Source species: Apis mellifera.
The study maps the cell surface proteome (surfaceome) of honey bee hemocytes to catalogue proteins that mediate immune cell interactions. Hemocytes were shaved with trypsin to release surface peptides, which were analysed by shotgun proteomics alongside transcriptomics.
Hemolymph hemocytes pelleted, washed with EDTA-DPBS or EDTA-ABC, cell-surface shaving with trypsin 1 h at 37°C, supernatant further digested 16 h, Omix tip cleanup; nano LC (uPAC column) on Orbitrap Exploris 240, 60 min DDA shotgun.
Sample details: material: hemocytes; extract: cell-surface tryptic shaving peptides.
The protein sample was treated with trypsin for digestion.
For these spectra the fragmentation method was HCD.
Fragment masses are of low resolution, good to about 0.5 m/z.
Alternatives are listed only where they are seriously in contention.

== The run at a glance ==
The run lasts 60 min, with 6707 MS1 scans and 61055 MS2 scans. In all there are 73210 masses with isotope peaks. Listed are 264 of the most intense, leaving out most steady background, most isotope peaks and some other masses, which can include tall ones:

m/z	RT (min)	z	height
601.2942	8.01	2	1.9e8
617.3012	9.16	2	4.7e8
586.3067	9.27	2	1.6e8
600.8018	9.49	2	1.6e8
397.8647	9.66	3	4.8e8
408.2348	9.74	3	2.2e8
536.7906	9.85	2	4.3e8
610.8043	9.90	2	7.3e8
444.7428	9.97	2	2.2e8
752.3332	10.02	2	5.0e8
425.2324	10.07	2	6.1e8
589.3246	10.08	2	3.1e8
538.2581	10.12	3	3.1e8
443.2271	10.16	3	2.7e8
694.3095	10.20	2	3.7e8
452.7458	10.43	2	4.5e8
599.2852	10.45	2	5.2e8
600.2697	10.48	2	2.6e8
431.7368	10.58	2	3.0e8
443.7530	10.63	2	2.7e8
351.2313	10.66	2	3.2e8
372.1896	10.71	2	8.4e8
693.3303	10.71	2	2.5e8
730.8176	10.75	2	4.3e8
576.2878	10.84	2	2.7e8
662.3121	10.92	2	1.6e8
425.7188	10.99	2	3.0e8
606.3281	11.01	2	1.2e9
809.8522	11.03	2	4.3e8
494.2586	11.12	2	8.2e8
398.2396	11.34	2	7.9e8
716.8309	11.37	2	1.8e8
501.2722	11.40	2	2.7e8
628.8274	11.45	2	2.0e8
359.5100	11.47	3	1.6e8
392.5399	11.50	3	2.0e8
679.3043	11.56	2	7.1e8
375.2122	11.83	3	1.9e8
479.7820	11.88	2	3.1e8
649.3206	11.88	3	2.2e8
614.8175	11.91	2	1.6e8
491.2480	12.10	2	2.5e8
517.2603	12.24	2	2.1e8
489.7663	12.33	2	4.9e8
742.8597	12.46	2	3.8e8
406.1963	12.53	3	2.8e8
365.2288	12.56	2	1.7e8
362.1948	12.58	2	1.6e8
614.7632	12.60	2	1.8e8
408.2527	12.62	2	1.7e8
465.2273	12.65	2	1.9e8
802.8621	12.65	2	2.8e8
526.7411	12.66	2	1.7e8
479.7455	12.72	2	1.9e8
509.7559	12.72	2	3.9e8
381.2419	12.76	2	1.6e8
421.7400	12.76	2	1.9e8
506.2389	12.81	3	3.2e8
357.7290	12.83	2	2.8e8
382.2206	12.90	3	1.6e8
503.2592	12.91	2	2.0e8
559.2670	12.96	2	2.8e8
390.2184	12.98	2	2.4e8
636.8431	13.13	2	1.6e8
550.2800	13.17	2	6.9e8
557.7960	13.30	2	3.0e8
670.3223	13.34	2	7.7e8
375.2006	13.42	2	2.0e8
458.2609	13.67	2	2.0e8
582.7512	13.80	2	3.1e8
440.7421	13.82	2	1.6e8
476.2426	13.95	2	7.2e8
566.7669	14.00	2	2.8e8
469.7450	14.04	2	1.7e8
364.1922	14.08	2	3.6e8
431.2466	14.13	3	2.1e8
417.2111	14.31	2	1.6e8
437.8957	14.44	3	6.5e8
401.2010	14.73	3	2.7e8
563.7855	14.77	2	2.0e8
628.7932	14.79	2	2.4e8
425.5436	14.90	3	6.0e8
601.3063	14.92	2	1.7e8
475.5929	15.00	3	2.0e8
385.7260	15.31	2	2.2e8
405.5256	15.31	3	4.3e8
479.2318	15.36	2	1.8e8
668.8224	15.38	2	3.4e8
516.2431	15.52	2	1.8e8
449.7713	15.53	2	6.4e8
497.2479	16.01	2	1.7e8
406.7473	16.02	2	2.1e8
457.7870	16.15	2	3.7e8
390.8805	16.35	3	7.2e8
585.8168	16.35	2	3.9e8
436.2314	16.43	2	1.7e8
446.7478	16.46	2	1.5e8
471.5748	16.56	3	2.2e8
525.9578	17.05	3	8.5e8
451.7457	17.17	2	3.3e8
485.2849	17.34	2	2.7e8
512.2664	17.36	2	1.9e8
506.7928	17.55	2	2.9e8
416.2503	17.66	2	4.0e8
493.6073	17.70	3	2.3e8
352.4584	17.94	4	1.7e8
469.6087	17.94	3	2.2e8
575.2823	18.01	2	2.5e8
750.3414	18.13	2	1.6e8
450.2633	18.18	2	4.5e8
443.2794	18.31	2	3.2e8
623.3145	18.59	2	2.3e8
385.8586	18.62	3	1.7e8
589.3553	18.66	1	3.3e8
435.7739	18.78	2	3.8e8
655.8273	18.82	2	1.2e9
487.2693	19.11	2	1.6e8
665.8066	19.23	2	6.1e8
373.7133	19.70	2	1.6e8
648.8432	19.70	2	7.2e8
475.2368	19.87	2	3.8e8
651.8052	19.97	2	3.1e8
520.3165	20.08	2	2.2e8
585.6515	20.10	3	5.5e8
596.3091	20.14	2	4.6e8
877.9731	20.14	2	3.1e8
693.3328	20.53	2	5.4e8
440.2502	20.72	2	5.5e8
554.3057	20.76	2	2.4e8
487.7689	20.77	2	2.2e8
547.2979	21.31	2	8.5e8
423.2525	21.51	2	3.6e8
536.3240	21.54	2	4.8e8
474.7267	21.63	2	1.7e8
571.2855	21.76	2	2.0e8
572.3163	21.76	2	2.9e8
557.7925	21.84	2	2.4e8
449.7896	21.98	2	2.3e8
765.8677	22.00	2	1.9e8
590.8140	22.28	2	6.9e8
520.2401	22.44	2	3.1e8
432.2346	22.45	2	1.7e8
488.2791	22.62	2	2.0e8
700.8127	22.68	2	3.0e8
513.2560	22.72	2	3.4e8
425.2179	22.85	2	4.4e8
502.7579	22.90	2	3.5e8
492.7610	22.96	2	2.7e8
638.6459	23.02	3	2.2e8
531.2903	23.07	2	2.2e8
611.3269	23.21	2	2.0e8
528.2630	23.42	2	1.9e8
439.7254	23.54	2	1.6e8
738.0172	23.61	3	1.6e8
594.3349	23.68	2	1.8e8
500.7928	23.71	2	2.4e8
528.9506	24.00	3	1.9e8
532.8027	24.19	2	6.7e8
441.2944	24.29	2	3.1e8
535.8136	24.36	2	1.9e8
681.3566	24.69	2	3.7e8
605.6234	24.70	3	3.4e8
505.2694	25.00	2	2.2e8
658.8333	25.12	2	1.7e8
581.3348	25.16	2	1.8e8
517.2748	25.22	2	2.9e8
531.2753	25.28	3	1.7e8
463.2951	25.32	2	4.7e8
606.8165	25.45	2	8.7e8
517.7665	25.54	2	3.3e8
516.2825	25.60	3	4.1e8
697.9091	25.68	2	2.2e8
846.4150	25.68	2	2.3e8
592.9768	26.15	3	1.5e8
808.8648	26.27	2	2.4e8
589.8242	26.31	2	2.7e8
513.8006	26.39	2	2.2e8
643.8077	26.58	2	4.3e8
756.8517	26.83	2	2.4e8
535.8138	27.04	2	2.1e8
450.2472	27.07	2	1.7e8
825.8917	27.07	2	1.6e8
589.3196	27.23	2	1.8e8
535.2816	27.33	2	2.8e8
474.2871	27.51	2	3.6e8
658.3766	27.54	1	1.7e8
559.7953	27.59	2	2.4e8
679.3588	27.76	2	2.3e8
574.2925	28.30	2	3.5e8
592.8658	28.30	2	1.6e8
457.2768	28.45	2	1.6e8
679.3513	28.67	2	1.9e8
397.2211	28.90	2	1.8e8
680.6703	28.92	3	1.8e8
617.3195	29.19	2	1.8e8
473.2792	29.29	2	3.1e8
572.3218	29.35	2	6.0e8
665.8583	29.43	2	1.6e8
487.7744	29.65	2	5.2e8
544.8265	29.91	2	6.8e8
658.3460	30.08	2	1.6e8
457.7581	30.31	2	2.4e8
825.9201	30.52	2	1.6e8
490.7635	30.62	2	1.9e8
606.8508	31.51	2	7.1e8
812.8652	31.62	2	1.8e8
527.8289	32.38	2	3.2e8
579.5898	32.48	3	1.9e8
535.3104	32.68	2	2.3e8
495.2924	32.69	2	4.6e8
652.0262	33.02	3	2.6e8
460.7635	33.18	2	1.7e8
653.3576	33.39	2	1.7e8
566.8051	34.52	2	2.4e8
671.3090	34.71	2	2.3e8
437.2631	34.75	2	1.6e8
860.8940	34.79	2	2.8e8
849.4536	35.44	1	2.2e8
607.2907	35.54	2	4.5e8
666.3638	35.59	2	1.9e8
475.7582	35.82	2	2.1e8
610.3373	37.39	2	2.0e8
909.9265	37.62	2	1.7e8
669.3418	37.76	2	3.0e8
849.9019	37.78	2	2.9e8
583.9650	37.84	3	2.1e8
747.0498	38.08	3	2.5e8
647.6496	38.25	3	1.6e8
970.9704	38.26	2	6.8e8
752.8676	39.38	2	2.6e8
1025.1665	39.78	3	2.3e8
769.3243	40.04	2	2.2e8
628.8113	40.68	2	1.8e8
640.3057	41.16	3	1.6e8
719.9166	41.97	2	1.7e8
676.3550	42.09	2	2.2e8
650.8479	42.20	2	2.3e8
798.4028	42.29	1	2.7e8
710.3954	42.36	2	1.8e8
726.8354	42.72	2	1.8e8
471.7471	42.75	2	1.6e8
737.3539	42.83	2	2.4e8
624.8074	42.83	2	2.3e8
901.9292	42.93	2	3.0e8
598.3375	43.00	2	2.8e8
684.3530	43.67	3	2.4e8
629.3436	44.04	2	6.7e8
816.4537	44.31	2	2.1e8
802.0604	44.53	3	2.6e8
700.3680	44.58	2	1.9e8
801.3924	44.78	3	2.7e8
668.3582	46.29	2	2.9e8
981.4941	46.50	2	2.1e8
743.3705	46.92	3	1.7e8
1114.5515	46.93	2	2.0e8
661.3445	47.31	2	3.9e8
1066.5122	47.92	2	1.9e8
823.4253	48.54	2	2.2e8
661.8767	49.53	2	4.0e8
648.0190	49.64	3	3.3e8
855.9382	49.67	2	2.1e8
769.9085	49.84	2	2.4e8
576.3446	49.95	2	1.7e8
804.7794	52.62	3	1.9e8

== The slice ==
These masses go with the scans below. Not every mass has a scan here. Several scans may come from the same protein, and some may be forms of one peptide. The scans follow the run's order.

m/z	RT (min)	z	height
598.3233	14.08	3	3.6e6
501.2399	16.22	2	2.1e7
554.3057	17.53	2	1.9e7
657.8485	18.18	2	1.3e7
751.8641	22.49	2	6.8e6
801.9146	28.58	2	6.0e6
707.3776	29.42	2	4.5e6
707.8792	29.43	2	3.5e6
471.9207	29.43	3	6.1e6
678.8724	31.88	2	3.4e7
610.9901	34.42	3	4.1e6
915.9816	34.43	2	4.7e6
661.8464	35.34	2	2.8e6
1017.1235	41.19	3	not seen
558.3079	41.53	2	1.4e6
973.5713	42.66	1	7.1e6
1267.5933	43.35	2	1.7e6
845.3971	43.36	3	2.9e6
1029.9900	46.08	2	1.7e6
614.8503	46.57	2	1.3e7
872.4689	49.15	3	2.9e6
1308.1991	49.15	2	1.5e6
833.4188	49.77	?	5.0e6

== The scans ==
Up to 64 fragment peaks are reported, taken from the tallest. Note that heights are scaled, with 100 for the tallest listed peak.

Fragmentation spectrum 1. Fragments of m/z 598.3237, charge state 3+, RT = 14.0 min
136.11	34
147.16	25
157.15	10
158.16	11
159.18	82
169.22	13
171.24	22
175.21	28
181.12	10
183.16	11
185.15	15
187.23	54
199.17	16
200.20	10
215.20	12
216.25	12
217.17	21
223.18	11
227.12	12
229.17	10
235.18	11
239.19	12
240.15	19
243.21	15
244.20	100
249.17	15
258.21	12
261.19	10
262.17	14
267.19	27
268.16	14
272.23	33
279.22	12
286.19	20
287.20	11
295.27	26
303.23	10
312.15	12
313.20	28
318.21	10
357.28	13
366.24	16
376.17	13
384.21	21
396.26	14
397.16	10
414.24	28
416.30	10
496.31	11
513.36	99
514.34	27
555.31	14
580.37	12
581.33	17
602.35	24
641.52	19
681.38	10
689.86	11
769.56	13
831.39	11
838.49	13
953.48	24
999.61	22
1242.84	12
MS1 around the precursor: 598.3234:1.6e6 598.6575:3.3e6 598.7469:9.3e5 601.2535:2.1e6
Ion assignments:
y1 175.21
y2 303.23
y3 416.30
y4 513.36
y5 641.52
y6 769.56
y8 999.61
b2 187.23
b3 286.19
b6 681.38
y1-H2O 157.15
y1-NH3 158.16
y4-NH3 496.31
b2-H2O 169.22
a2 159.18
a3 258.21
y4 isotope 514.34
Likeliest peptide: SVVEHELTEQKPIQR
ID confidence: very high
From: Syntaxin-17 (LOC410719, A0A7M7IHH2)

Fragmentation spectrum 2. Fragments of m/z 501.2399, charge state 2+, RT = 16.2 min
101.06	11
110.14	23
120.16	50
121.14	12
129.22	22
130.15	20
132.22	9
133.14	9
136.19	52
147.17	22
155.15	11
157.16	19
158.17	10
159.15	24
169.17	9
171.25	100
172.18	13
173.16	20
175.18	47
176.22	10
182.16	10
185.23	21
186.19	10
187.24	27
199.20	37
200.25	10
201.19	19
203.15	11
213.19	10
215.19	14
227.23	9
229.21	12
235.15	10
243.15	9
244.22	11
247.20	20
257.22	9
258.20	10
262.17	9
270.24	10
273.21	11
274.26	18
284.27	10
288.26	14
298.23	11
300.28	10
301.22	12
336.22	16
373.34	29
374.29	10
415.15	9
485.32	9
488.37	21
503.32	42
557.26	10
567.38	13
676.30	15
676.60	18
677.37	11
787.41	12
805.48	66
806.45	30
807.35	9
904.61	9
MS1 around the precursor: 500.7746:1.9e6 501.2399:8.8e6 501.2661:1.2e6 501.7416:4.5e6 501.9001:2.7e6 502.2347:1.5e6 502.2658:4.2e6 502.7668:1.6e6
Ion assignments: none
Likeliest peptide: no confident match

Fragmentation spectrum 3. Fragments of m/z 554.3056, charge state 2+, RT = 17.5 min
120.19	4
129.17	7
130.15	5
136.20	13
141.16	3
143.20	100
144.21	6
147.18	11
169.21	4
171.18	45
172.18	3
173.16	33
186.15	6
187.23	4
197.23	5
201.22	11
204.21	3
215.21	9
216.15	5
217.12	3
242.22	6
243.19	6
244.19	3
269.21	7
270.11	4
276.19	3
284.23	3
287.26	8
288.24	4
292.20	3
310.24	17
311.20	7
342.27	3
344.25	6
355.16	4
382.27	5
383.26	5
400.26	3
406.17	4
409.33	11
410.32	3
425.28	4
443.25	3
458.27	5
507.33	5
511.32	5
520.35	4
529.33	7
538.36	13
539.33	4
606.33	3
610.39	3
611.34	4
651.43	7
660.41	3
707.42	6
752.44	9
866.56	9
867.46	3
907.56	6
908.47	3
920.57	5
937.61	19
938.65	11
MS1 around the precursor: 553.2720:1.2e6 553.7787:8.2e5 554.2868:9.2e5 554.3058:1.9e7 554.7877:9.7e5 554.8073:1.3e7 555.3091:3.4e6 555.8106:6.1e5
Ion assignments:
y1 147.18
y2 310.24
y3 409.33
y4 538.36
y5 651.43
y6 752.44
y7 866.56
y8 937.61
b2 171.18
b3 242.22
y1-H2O 129.17
y2-H2O 292.20
y4-H2O 520.35
y8-NH3 920.57
a2 143.20
imm. Y 136.20
y3 isotope 410.32
y4 isotope 539.33
y7 isotope 867.46
y8 isotope 938.65
Likeliest peptide: AVANTIEVYK
ID confidence: very high
From: mRNA guanylyltransferase (LOC414001, A0A7M7R773)

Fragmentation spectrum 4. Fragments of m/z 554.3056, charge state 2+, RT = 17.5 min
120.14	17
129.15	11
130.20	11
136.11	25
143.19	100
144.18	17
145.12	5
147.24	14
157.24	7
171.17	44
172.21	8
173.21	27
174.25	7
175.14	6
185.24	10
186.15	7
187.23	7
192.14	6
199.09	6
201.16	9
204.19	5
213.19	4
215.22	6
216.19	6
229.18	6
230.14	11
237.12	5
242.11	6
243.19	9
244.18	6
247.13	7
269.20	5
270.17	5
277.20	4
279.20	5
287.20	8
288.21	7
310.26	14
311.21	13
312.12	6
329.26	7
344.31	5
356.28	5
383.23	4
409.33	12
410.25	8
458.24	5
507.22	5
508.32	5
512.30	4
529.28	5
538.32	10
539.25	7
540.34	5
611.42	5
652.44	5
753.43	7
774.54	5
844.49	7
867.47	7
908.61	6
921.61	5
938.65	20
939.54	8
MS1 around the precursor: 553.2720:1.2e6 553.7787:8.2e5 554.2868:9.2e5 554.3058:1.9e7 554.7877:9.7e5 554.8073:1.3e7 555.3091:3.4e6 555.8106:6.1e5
The same precursor as scan 3 and at about the same time. The peaks in common include scan 3's b2, y1, y2, y3 and y4.
Ion assignments:
y1 147.24
y2 310.26
y3 409.33
y4 538.32
b2 171.17
b4 356.28
y1-H2O 129.15
a2 143.19
imm. Y 136.11
Likeliest peptide: AVANTIEVYK
ID confidence: very high
From: mRNA guanylyltransferase (LOC414001, A0A7M7R773)

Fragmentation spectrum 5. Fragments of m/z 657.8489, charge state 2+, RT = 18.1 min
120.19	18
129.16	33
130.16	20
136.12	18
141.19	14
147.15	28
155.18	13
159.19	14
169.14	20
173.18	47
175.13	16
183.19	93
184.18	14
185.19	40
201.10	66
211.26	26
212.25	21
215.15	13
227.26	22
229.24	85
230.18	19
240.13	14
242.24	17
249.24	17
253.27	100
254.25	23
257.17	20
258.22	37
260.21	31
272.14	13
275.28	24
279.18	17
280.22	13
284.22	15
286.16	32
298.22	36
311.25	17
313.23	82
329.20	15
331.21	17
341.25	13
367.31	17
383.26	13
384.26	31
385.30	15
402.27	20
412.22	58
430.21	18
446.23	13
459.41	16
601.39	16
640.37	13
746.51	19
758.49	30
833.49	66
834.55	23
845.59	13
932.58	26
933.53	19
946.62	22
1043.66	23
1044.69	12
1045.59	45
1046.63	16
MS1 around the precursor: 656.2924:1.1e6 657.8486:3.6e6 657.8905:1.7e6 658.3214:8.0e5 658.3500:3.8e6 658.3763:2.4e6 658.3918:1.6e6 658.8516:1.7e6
Ion assignments:
y1 147.15
y2 275.28
y4 459.41
y7 746.51
y8 833.49
y9 946.62
y10 1043.66
b2 201.10
b3 272.14
y1-H2O 129.16
y2-H2O 257.17
y2-NH3 258.22
b2-H2O 183.19
a2 173.18
a4 341.25
y8 isotope 834.55
y10 isotope 1044.69
Likeliest peptide: EAAPLSTADAIQK
ID confidence: very high
From: Charged multivesicular body protein 4b (411857, A0A7M7R8K2)

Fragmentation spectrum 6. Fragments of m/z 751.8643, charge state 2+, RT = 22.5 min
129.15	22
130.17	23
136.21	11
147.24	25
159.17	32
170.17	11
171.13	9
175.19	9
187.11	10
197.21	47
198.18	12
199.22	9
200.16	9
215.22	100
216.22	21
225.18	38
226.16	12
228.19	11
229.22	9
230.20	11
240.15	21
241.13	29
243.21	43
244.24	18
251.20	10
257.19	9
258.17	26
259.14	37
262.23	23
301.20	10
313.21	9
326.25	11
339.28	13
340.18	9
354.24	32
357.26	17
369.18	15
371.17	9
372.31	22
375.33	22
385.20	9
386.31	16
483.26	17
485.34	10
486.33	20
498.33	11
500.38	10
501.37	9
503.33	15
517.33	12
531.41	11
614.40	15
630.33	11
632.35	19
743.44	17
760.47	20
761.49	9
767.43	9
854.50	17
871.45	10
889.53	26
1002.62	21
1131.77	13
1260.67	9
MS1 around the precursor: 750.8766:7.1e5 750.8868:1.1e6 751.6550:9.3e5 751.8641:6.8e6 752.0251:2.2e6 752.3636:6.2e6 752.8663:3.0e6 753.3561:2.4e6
Ion assignments:
y1 147.24
y2 262.23
y3 375.33
y4 503.33
y5 632.35
y6 760.47
y7 889.53
y8 1002.62
y9 1131.77
y10 1260.67
b2 243.21
b3 372.31
b5 614.40
b7 871.45
y1-H2O 129.15
y1-NH3 130.17
y3-H2O 357.26
y4-H2O 485.34
y4-NH3 486.33
b2-H2O 225.18
b3-H2O 354.24
b4-H2O 483.26
b7-NH3 854.50
a2 215.22
y6 isotope 761.49
Likeliest peptide: ELEELEQEQLDK
ID confidence: very high
From: Charged multivesicular body protein 4b (411857, A0A7M7R8K2)

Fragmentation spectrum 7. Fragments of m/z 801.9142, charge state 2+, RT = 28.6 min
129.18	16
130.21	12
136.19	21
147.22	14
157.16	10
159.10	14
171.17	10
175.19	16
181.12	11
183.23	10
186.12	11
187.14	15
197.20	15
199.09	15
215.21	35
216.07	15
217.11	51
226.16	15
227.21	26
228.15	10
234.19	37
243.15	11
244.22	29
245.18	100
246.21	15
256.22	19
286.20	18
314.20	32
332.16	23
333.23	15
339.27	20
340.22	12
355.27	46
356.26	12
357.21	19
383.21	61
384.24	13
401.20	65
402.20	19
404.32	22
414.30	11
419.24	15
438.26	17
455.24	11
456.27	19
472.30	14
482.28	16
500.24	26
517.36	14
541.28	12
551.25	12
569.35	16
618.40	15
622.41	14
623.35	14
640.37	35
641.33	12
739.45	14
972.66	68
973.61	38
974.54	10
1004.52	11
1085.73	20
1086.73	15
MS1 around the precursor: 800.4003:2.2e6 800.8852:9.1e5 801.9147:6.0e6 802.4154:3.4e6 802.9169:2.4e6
Ion assignments:
y1 147.22
y2 234.19
y4 404.32
y5 517.36
y6 618.40
y9 972.66
y10 1085.73
b2 245.18
b3 332.16
b4 419.24
y1-H2O 129.18
b2-H2O 227.21
b3-H2O 314.20
b4-H2O 401.20
b5-H2O 500.24
a2 217.11
b4-H2O isotope 402.20
y9 isotope 973.61
y10 isotope 1086.73
Likeliest peptide: DESSVLPEQTLAVSK
ID confidence: very high
From: Uncharacterized protein LOC552024 (LOC552024, A0A7M7R8F5)

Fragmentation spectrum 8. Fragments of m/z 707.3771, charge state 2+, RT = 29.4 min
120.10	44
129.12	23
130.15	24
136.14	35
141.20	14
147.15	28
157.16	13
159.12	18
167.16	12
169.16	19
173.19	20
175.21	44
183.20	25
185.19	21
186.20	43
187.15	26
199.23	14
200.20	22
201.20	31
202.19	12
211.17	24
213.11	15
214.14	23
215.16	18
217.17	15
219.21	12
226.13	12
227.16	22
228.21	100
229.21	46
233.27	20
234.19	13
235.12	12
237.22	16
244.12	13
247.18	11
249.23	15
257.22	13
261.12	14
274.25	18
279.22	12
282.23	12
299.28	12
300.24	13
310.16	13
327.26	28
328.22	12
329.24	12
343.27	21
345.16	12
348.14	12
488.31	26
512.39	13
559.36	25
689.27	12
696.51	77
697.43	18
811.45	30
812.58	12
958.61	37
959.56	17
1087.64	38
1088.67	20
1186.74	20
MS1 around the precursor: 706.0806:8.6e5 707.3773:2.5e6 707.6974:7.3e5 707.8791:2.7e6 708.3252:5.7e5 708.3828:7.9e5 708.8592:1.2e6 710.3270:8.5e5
Ion assignments:
y1 175.21
y2 274.25
y4 488.31
y5 559.36
y6 696.51
y7 811.45
y8 958.61
y9 1087.64
y10 1186.74
b2 228.21
b3 327.26
y1-H2O 157.16
y2-NH3 257.22
b2-NH3 211.17
b3-NH3 310.16
a2 200.20
a3 299.28
imm. F 120.10
y6 isotope 697.43
y7 isotope 812.58
y8 isotope 959.56
y9 isotope 1088.67
Likeliest peptide: INVEFDHATLVR
ID confidence: very high
From: mRNA guanylyltransferase (LOC414001, A0A7M7R773)

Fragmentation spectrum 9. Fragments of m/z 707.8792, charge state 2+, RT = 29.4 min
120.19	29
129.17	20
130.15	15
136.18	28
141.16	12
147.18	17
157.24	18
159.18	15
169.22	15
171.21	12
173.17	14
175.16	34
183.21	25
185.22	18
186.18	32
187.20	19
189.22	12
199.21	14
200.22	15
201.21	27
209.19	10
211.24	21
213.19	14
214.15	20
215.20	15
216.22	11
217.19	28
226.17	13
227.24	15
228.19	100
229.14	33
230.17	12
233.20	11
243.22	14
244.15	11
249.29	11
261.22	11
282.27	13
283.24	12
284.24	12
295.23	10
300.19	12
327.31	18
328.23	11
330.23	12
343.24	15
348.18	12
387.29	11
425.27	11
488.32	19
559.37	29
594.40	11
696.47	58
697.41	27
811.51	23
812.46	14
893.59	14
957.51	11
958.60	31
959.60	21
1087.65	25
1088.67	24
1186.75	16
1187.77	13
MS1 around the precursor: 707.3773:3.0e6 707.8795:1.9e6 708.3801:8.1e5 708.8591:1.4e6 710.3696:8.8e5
Ion assignments:
y1 175.16
y3 387.29
y4 488.32
y5 559.37
y6 696.47
y7 811.51
y8 958.60
y9 1087.65
y10 1186.75
b2 228.19
b3 327.31
y1-H2O 157.24
b2-NH3 211.24
a2 200.22
imm. F 120.19
y6 isotope 697.41
y7 isotope 812.46
y8 isotope 959.60
y10 isotope 1187.77
Likeliest peptide: INVEFDHATLVR via the M+1 peak
ID confidence: very high
From: mRNA guanylyltransferase (LOC414001, A0A7M7R773)

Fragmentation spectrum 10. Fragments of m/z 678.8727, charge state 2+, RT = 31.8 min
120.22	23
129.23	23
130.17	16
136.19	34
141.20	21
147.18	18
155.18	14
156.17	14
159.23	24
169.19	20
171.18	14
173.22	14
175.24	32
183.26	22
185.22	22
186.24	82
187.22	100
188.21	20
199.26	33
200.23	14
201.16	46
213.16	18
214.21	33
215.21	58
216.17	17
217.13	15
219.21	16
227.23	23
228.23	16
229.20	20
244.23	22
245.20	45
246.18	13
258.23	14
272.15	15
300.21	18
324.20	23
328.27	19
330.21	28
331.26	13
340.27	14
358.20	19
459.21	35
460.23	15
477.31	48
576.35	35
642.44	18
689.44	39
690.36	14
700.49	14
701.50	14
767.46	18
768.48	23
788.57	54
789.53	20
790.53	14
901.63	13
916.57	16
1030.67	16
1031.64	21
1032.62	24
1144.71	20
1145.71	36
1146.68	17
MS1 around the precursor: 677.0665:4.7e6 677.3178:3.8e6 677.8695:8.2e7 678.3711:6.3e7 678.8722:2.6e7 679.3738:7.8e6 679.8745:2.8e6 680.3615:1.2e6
Ion assignments: none
Likeliest peptide: no reliable match

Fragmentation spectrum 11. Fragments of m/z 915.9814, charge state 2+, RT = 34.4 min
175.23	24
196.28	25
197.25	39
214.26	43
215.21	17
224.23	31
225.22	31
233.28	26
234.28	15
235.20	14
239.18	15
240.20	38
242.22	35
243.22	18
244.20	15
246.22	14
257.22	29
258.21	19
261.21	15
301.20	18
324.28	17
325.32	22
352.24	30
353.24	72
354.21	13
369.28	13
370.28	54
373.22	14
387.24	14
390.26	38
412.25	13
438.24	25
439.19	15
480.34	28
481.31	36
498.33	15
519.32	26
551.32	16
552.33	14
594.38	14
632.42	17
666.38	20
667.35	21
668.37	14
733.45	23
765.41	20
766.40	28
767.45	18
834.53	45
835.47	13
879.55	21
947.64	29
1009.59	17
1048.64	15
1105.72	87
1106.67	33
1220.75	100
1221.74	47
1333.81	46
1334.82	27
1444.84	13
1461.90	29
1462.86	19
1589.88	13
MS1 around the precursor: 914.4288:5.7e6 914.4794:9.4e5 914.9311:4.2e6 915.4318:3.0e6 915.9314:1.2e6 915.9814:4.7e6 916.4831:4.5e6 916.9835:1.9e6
Ion assignments:
y1 175.23
y3 390.26
y4 519.32
y5 632.42
y6 733.45
y7 834.53
y8 947.64
y9 1048.64
y10 1105.72
y11 1220.75
y12 1333.81
y12^2+ 667.35
y13 1461.90
y14 1589.88
b2 242.22
b3 370.28
b4 498.33
y3-NH3 373.22
y13-NH3 1444.84
b2-H2O 224.23
b2-NH3 225.22
b3-H2O 352.24
b3-NH3 353.24
b4-H2O 480.34
b4-NH3 481.31
b5-NH3 594.38
b7-H2O 765.41
b7-NH3 766.40
a2 214.26
b3-NH3 isotope 354.21
b7-NH3 isotope 767.45
y7 isotope 835.47
y10 isotope 1106.67
y11 isotope 1221.74
y12 isotope 1334.82
y13 isotope 1462.86
Likeliest peptide: QLQQIDGTLTTIESQR
ID confidence: very high
From: Charged multivesicular body protein 4b (411857, A0A7M7R8K2)

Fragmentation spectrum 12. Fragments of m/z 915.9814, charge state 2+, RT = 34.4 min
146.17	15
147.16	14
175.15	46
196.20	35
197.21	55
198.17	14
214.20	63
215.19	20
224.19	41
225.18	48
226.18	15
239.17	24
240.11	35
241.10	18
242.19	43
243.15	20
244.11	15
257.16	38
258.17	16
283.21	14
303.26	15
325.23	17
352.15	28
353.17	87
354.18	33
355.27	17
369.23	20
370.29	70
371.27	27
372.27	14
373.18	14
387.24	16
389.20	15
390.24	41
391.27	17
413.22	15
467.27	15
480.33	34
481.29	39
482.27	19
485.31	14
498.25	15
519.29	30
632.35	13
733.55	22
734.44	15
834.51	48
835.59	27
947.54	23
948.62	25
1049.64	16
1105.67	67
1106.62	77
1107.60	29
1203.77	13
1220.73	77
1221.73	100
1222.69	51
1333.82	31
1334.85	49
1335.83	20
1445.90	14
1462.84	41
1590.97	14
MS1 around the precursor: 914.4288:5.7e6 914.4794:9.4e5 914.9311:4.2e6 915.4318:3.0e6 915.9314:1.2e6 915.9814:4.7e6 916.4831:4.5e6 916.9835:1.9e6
Same precursor as scan 11 and at about the same time. Recurring here: that scan's y4, y5, y6, y7, y8, y10, y11 and y12.
Ion assignments:
y1 175.15
y2 303.26
y3 390.24
y4 519.29
y5 632.35
y6 733.55
y7 834.51
y8 947.54
y10 1105.67
y11 1220.73
y12 1333.82
b2 242.19
b3 370.29
b4 498.25
y3-NH3 373.18
b2-H2O 224.19
b2-NH3 225.18
b3-H2O 352.15
b3-NH3 353.17
b4-H2O 480.33
b4-NH3 481.29
a2 214.20
y7 isotope 835.59
Likeliest peptide: QLQQIDGTLTTIESQR
ID confidence: very high
From: Charged multivesicular body protein 4b (411857, A0A7M7R8K2)

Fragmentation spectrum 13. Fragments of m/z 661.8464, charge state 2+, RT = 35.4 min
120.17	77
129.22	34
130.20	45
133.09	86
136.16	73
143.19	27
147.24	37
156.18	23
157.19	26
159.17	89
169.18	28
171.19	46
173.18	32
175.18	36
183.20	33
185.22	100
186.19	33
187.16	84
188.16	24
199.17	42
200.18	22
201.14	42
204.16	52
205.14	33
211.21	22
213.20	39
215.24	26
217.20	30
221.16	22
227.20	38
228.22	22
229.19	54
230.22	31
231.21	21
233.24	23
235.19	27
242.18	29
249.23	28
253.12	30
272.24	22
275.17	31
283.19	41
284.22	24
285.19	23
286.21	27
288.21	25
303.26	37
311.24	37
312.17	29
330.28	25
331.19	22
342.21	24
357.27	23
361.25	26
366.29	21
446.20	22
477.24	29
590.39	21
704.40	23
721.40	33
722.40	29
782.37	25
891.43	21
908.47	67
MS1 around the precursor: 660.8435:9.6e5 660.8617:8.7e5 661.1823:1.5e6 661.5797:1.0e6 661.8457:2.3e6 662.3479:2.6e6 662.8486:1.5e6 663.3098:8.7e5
Ion assignments: none
Likeliest peptide: no reliable match

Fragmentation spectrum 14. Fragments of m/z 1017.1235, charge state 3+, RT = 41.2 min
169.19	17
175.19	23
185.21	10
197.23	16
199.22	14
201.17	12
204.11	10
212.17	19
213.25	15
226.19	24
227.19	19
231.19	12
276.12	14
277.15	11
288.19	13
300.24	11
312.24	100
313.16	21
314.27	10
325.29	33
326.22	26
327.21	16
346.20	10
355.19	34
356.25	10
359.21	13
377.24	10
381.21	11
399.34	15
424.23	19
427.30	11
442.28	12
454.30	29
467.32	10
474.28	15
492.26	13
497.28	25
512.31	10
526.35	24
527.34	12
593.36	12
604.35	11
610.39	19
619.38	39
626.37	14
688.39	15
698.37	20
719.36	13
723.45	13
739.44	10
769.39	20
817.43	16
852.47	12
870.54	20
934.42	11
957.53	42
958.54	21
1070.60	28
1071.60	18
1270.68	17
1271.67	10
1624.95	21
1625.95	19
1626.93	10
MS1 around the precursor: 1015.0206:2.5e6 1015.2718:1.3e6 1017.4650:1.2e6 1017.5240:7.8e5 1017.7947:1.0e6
Ion assignments:
y1 175.19
y2 312.24
y3 427.30
y4 526.35
y6 698.37
y7 769.39
y8 870.54
y9 957.53
y10 1070.60
y12 1270.68
y15 1624.95
b3 276.12
b4 377.24
b5 492.26
b7 688.39
b8 817.43
y8-H2O 852.47
b4-H2O 359.21
b5-H2O 474.28
y9 isotope 958.54
y10 isotope 1071.60
y12 isotope 1271.67
y15 isotope 1625.95
Likeliest peptide: AGFTDPVEYDDSQPQESLLSTAGDVDHR
ID confidence: very high
From: Regulation of nuclear pre-mRNA domain-containing protein 2 (LOC408905, A0A7M7R5M8)

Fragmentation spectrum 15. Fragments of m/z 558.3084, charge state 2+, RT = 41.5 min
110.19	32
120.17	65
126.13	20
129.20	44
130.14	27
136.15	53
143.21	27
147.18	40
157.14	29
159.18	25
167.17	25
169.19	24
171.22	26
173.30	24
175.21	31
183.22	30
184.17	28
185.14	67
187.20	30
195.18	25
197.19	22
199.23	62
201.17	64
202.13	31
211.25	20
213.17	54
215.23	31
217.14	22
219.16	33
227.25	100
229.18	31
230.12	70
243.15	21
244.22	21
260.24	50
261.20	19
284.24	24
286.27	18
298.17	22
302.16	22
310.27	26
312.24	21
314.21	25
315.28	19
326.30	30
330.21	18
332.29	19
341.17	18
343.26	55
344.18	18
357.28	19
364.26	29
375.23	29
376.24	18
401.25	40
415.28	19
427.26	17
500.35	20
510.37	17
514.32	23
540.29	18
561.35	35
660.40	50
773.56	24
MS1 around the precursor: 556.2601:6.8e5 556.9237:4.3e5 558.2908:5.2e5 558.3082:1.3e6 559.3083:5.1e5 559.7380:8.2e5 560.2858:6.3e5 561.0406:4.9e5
Ion assignments:
y1 147.18
y2 260.24
y3 375.23
y4 561.35
y5 660.40
y6 773.56
b2 230.12
b3 343.26
y1-H2O 129.20
y3-H2O 357.28
imm. W 159.18
Likeliest peptide: NDLIVWDLK
ID confidence: very high
From: mRNA guanylyltransferase (LOC414001, A0A7M7R773)

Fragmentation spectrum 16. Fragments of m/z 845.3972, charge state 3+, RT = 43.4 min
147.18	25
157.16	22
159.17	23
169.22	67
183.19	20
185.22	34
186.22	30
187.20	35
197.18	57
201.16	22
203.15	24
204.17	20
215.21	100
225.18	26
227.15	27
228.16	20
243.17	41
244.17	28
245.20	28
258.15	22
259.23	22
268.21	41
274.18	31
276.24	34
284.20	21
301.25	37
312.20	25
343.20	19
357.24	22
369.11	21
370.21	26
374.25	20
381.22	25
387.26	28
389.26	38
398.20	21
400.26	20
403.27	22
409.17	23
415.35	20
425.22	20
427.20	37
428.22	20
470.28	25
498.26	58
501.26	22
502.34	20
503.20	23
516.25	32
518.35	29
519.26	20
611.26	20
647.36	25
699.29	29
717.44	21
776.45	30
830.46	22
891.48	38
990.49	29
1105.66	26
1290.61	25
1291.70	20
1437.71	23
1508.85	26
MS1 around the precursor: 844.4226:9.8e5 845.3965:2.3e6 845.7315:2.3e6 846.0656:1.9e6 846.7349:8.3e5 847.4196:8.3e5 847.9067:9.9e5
Ion assignments:
y1 147.18
y2 276.24
y3 389.26
y4 518.35
y5 647.36
y6 776.45
y7 891.48
y8 990.49
y9 1105.66
y11 1290.61
y12 1437.71
y13 1508.85
b2 243.17
b5 516.25
b8 830.46
y2-H2O 258.15
y4-NH3 501.26
b2-H2O 225.18
b3-H2O 312.20
b4-H2O 427.20
b5-H2O 498.26
b6-H2O 611.26
a2 215.21
y11 isotope 1291.70
Likeliest peptide: EISDAISNPVAFGQDVDEEELEK
ID confidence: very high
From: Charged multivesicular body protein 4b (411857, A0A7M7R8K2)

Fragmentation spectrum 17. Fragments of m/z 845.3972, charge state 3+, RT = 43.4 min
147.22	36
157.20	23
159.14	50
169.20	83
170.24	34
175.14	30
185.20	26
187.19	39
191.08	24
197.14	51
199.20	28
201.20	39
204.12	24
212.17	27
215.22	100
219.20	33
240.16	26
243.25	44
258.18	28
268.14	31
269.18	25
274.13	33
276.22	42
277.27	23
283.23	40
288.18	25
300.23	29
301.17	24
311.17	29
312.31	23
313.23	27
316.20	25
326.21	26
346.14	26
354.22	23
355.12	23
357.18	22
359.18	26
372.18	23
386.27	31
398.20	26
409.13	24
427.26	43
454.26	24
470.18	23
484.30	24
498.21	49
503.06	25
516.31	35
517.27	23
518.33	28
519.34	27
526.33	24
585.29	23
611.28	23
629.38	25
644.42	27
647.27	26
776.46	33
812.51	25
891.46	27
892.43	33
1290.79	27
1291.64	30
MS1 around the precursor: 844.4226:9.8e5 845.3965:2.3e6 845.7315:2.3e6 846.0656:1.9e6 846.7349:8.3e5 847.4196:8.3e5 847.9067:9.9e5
The same precursor as scan 16 and at about the same time. Recurring here: that scan's b5, y1, y2, y4, y5, y6, y7 and y11.
Ion assignments:
y1 147.22
y2 276.22
y4 518.33
y5 647.27
y6 776.46
y7 891.46
y11 1290.79
b2 243.25
b5 516.31
b6 629.38
y2-H2O 258.18
b4-H2O 427.26
b8-H2O 812.51
a2 215.22
Likeliest peptide: EISDAISNPVAFGQDVDEEELEK
ID confidence: high
From: Charged multivesicular body protein 4b (411857, A0A7M7R8K2)

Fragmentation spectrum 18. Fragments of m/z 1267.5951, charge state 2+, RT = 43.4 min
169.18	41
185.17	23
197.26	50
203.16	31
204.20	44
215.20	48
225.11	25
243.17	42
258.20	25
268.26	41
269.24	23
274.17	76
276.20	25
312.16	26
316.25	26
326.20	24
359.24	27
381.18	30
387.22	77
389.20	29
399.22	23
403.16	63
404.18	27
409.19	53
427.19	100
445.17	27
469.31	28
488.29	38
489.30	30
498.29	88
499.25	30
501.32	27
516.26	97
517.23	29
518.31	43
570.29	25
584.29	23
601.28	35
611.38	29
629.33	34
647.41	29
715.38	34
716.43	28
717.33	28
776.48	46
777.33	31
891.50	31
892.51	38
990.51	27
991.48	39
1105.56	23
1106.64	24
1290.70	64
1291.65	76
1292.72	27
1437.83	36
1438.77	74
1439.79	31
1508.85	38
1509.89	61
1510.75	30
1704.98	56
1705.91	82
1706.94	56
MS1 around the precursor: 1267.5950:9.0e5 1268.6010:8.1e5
The same neutral mass as scan 16, at another charge and at about the same time. The peaks in common include that scan's y5, y6, y7, y8, y9, y11, y12 and y13.
Ion assignments:
y2 276.20
y3 389.20
y4 518.31
y5 647.41
y6 776.48
y7 891.50
y8 990.51
y9 1105.56
y11 1290.70
y12 1437.83
y13 1508.85
y15 1704.98
b2 243.17
b4 445.17
b5 516.26
b6 629.33
y2-H2O 258.20
y4-NH3 501.32
b2-H2O 225.11
b3-H2O 312.16
b4-H2O 427.19
b5-H2O 498.29
b6-H2O 611.38
a2 215.20
b5-H2O isotope 499.25
b5 isotope 517.23
Likeliest peptide: EISDAISNPVAFGQDVDEEELEK
ID confidence: very high
From: Charged multivesicular body protein 4b (411857, A0A7M7R8K2)

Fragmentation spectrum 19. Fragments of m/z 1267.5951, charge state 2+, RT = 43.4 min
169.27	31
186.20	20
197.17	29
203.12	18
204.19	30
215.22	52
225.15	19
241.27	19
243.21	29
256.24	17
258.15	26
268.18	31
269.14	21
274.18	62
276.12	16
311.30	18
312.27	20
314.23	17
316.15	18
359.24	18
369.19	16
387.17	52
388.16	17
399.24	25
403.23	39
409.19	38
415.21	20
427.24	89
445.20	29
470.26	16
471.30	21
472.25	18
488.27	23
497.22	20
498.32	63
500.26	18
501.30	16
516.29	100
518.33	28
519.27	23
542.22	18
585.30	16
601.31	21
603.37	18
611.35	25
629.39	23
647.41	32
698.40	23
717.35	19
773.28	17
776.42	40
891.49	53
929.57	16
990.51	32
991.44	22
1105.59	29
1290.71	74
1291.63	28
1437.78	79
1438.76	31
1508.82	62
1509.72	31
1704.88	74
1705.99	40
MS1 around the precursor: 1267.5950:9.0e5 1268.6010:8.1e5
Same precursor as scan 18 and at about the same time. The peaks in common include that scan's y6, y7, y8, y9, y11, y12, y13 and y15.
Ion assignments:
y2 276.12
y4 518.33
y5 647.41
y6 776.42
y7 891.49
y8 990.51
y9 1105.59
y11 1290.71
y12 1437.78
y13 1508.82
y15 1704.88
b2 243.21
b4 445.20
b5 516.29
b6 629.39
y2-H2O 258.15
y4-H2O 500.26
b2-H2O 225.15
b3-H2O 312.27
b4-H2O 427.24
b5-H2O 498.32
b6-H2O 611.35
b7-H2O 698.40
a2 215.22
a5 488.27
a6 601.31
y8 isotope 991.44
y11 isotope 1291.63
y12 isotope 1438.76
y13 isotope 1509.72
y15 isotope 1705.99
Likeliest peptide: EISDAISNPVAFGQDVDEEELEK
ID confidence: very high
From: Charged multivesicular body protein 4b (411857, A0A7M7R8K2)

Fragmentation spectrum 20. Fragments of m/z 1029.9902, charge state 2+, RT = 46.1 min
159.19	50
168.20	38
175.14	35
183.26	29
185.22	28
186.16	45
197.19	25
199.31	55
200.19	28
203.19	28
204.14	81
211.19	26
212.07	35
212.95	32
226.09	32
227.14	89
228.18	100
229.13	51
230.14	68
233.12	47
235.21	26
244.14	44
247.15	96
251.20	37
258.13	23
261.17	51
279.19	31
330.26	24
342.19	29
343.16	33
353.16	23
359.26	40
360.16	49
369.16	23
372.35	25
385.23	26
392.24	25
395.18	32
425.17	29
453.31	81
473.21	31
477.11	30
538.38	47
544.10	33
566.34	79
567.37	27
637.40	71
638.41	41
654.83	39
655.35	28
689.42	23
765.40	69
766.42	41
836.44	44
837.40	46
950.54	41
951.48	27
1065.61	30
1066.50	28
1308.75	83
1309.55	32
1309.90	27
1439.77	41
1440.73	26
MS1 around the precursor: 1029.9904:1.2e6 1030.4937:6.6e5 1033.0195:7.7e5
Ion assignments: none
Likeliest peptide: not identified

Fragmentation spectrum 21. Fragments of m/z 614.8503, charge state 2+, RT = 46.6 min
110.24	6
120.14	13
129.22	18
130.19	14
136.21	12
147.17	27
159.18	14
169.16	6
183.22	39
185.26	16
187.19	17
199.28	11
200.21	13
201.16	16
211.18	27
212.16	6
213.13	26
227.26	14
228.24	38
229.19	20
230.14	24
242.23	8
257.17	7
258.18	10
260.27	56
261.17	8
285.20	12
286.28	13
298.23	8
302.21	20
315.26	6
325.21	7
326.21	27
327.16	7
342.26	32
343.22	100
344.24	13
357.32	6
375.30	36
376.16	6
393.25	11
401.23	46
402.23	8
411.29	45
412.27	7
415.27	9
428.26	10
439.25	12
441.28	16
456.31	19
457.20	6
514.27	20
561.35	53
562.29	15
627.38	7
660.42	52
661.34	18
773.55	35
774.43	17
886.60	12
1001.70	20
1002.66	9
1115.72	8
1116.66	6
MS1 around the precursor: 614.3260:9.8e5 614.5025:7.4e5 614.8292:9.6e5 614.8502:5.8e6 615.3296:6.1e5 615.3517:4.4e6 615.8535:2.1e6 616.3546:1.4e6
Relative to scan 15, this peptide measures about 113.08 Da heavier. The peaks in common include that scan's y1, y2, y3, y4, y5 and y6. Shifted by that mass: scan 15's b2 to 343.22 (b3 here), b3 to 456.31 (b4 here).
Ion assignments:
y1 147.17
y2 260.27
y3 375.30
y4 561.35
y5 660.42
y6 773.55
y7 886.60
y8 1001.70
y9 1115.72
b2 228.24
b3 343.22
b4 456.31
y1-H2O 129.22
y2-H2O 242.23
y3-H2O 357.32
b2-NH3 211.18
b3-H2O 325.21
b3-NH3 326.21
b4-NH3 439.25
a2 200.21
a3 315.26
a4 428.26
imm. W 159.18
y3 isotope 376.16
b4 isotope 457.20
y4 isotope 562.29
y5 isotope 661.34
y6 isotope 774.43
y8 isotope 1002.66
y9 isotope 1116.66
Likeliest peptide: LNDLIVWDLK
ID confidence: very high
From: mRNA guanylyltransferase (LOC414001, A0A7M7R773)

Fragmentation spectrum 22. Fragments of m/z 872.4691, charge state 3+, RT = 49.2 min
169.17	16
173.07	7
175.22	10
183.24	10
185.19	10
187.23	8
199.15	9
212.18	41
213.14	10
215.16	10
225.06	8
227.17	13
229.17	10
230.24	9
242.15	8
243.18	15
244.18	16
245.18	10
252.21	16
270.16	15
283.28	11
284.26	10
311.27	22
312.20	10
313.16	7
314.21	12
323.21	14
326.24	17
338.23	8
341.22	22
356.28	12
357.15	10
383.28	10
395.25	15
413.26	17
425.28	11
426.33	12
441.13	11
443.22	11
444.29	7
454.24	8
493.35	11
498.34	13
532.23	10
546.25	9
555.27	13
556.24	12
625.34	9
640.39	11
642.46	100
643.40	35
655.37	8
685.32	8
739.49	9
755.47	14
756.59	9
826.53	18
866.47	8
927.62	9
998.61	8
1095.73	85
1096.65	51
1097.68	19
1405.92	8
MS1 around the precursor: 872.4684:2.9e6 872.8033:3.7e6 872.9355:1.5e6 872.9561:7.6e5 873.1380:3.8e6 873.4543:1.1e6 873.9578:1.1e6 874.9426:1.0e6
Ion assignments:
y1 175.22
y3^2+ 187.23
y6 642.46
y7 755.47
y8 826.53
y9 927.62
y10 998.61
y11 1095.73
y14 1405.92
b2 243.18
b3 356.28
b4 413.26
b6 655.37
y4-H2O 426.33
y6-NH3 625.34
b3-H2O 338.23
b4-H2O 395.25
a2 215.16
a5 498.34
precursor-H2O^3+ 866.47
y6 isotope 643.40
y7 isotope 756.59
y11 isotope 1096.65
Likeliest peptide: ELLGIEPTDELPNVPATAIPTAPTR
ID confidence: very high
From: Charged multivesicular body protein 4b (411857, A0A7M7R8K2)

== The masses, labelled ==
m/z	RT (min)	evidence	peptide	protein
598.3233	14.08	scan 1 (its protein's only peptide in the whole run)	SVVEHELTEQKPIQR	Syntaxin-17 (A0A7M7IHH2) (rests on one peptide)
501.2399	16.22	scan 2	unassigned	-
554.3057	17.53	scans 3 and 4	AVANTIEVYK	mRNA guanylyltransferase (A0A7M7R773)
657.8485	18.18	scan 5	EAAPLSTADAIQK	Charged multivesicular body protein 4b (A0A7M7R8K2)
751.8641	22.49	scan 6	ELEELEQEQLDK	Charged multivesicular body protein 4b (A0A7M7R8K2)
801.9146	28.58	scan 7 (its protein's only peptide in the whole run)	DESSVLPEQTLAVSK	Uncharacterized protein LOC552024 (A0A7M7R8F5) (rests on one peptide)
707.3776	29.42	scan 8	INVEFDHATLVR	mRNA guanylyltransferase (A0A7M7R773)
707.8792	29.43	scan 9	INVEFDHATLVR via the M+1 peak	mRNA guanylyltransferase (A0A7M7R773)
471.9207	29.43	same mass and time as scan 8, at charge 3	INVEFDHATLVR	mRNA guanylyltransferase (A0A7M7R773)
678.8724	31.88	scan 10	unassigned	-
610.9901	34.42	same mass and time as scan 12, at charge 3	QLQQIDGTLTTIESQR	Charged multivesicular body protein 4b (A0A7M7R8K2)
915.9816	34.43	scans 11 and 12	QLQQIDGTLTTIESQR	Charged multivesicular body protein 4b (A0A7M7R8K2)
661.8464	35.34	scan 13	unassigned	-
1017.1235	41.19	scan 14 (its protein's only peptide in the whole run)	AGFTDPVEYDDSQPQESLLSTAGDVDHR	Regulation of nuclear pre-mRNA domain-containing protein 2 (A0A7M7R5M8) (rests on one peptide)
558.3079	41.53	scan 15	NDLIVWDLK	mRNA guanylyltransferase (A0A7M7R773)
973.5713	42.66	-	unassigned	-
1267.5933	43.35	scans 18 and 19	EISDAISNPVAFGQDVDEEELEK	Charged multivesicular body protein 4b (A0A7M7R8K2)
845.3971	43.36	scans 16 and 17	EISDAISNPVAFGQDVDEEELEK	Charged multivesicular body protein 4b (A0A7M7R8K2)
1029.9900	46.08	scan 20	unassigned	-
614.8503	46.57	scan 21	LNDLIVWDLK	mRNA guanylyltransferase (A0A7M7R773)
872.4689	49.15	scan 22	ELLGIEPTDELPNVPATAIPTAPTR	Charged multivesicular body protein 4b (A0A7M7R8K2)
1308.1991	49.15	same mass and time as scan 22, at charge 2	ELLGIEPTDELPNVPATAIPTAPTR	Charged multivesicular body protein 4b (A0A7M7R8K2)
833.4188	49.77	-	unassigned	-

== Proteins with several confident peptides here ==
- Scans 3, 4, 8, 9, 15 and 21: 4 peptides of mRNA guanylyltransferase (LOC414001, A0A7M7R773). These scans cover residues 612-623, 636-645 and 689-698 of its 924 residues.
- Scans 5, 6, 11, 12, 16, 17, 18, 19 and 22: 5 peptides of Charged multivesicular body protein 4b (411857, A0A7M7R8K2). These scans cover residues 13-25, 75-90 and 141-200 of its 221 residues.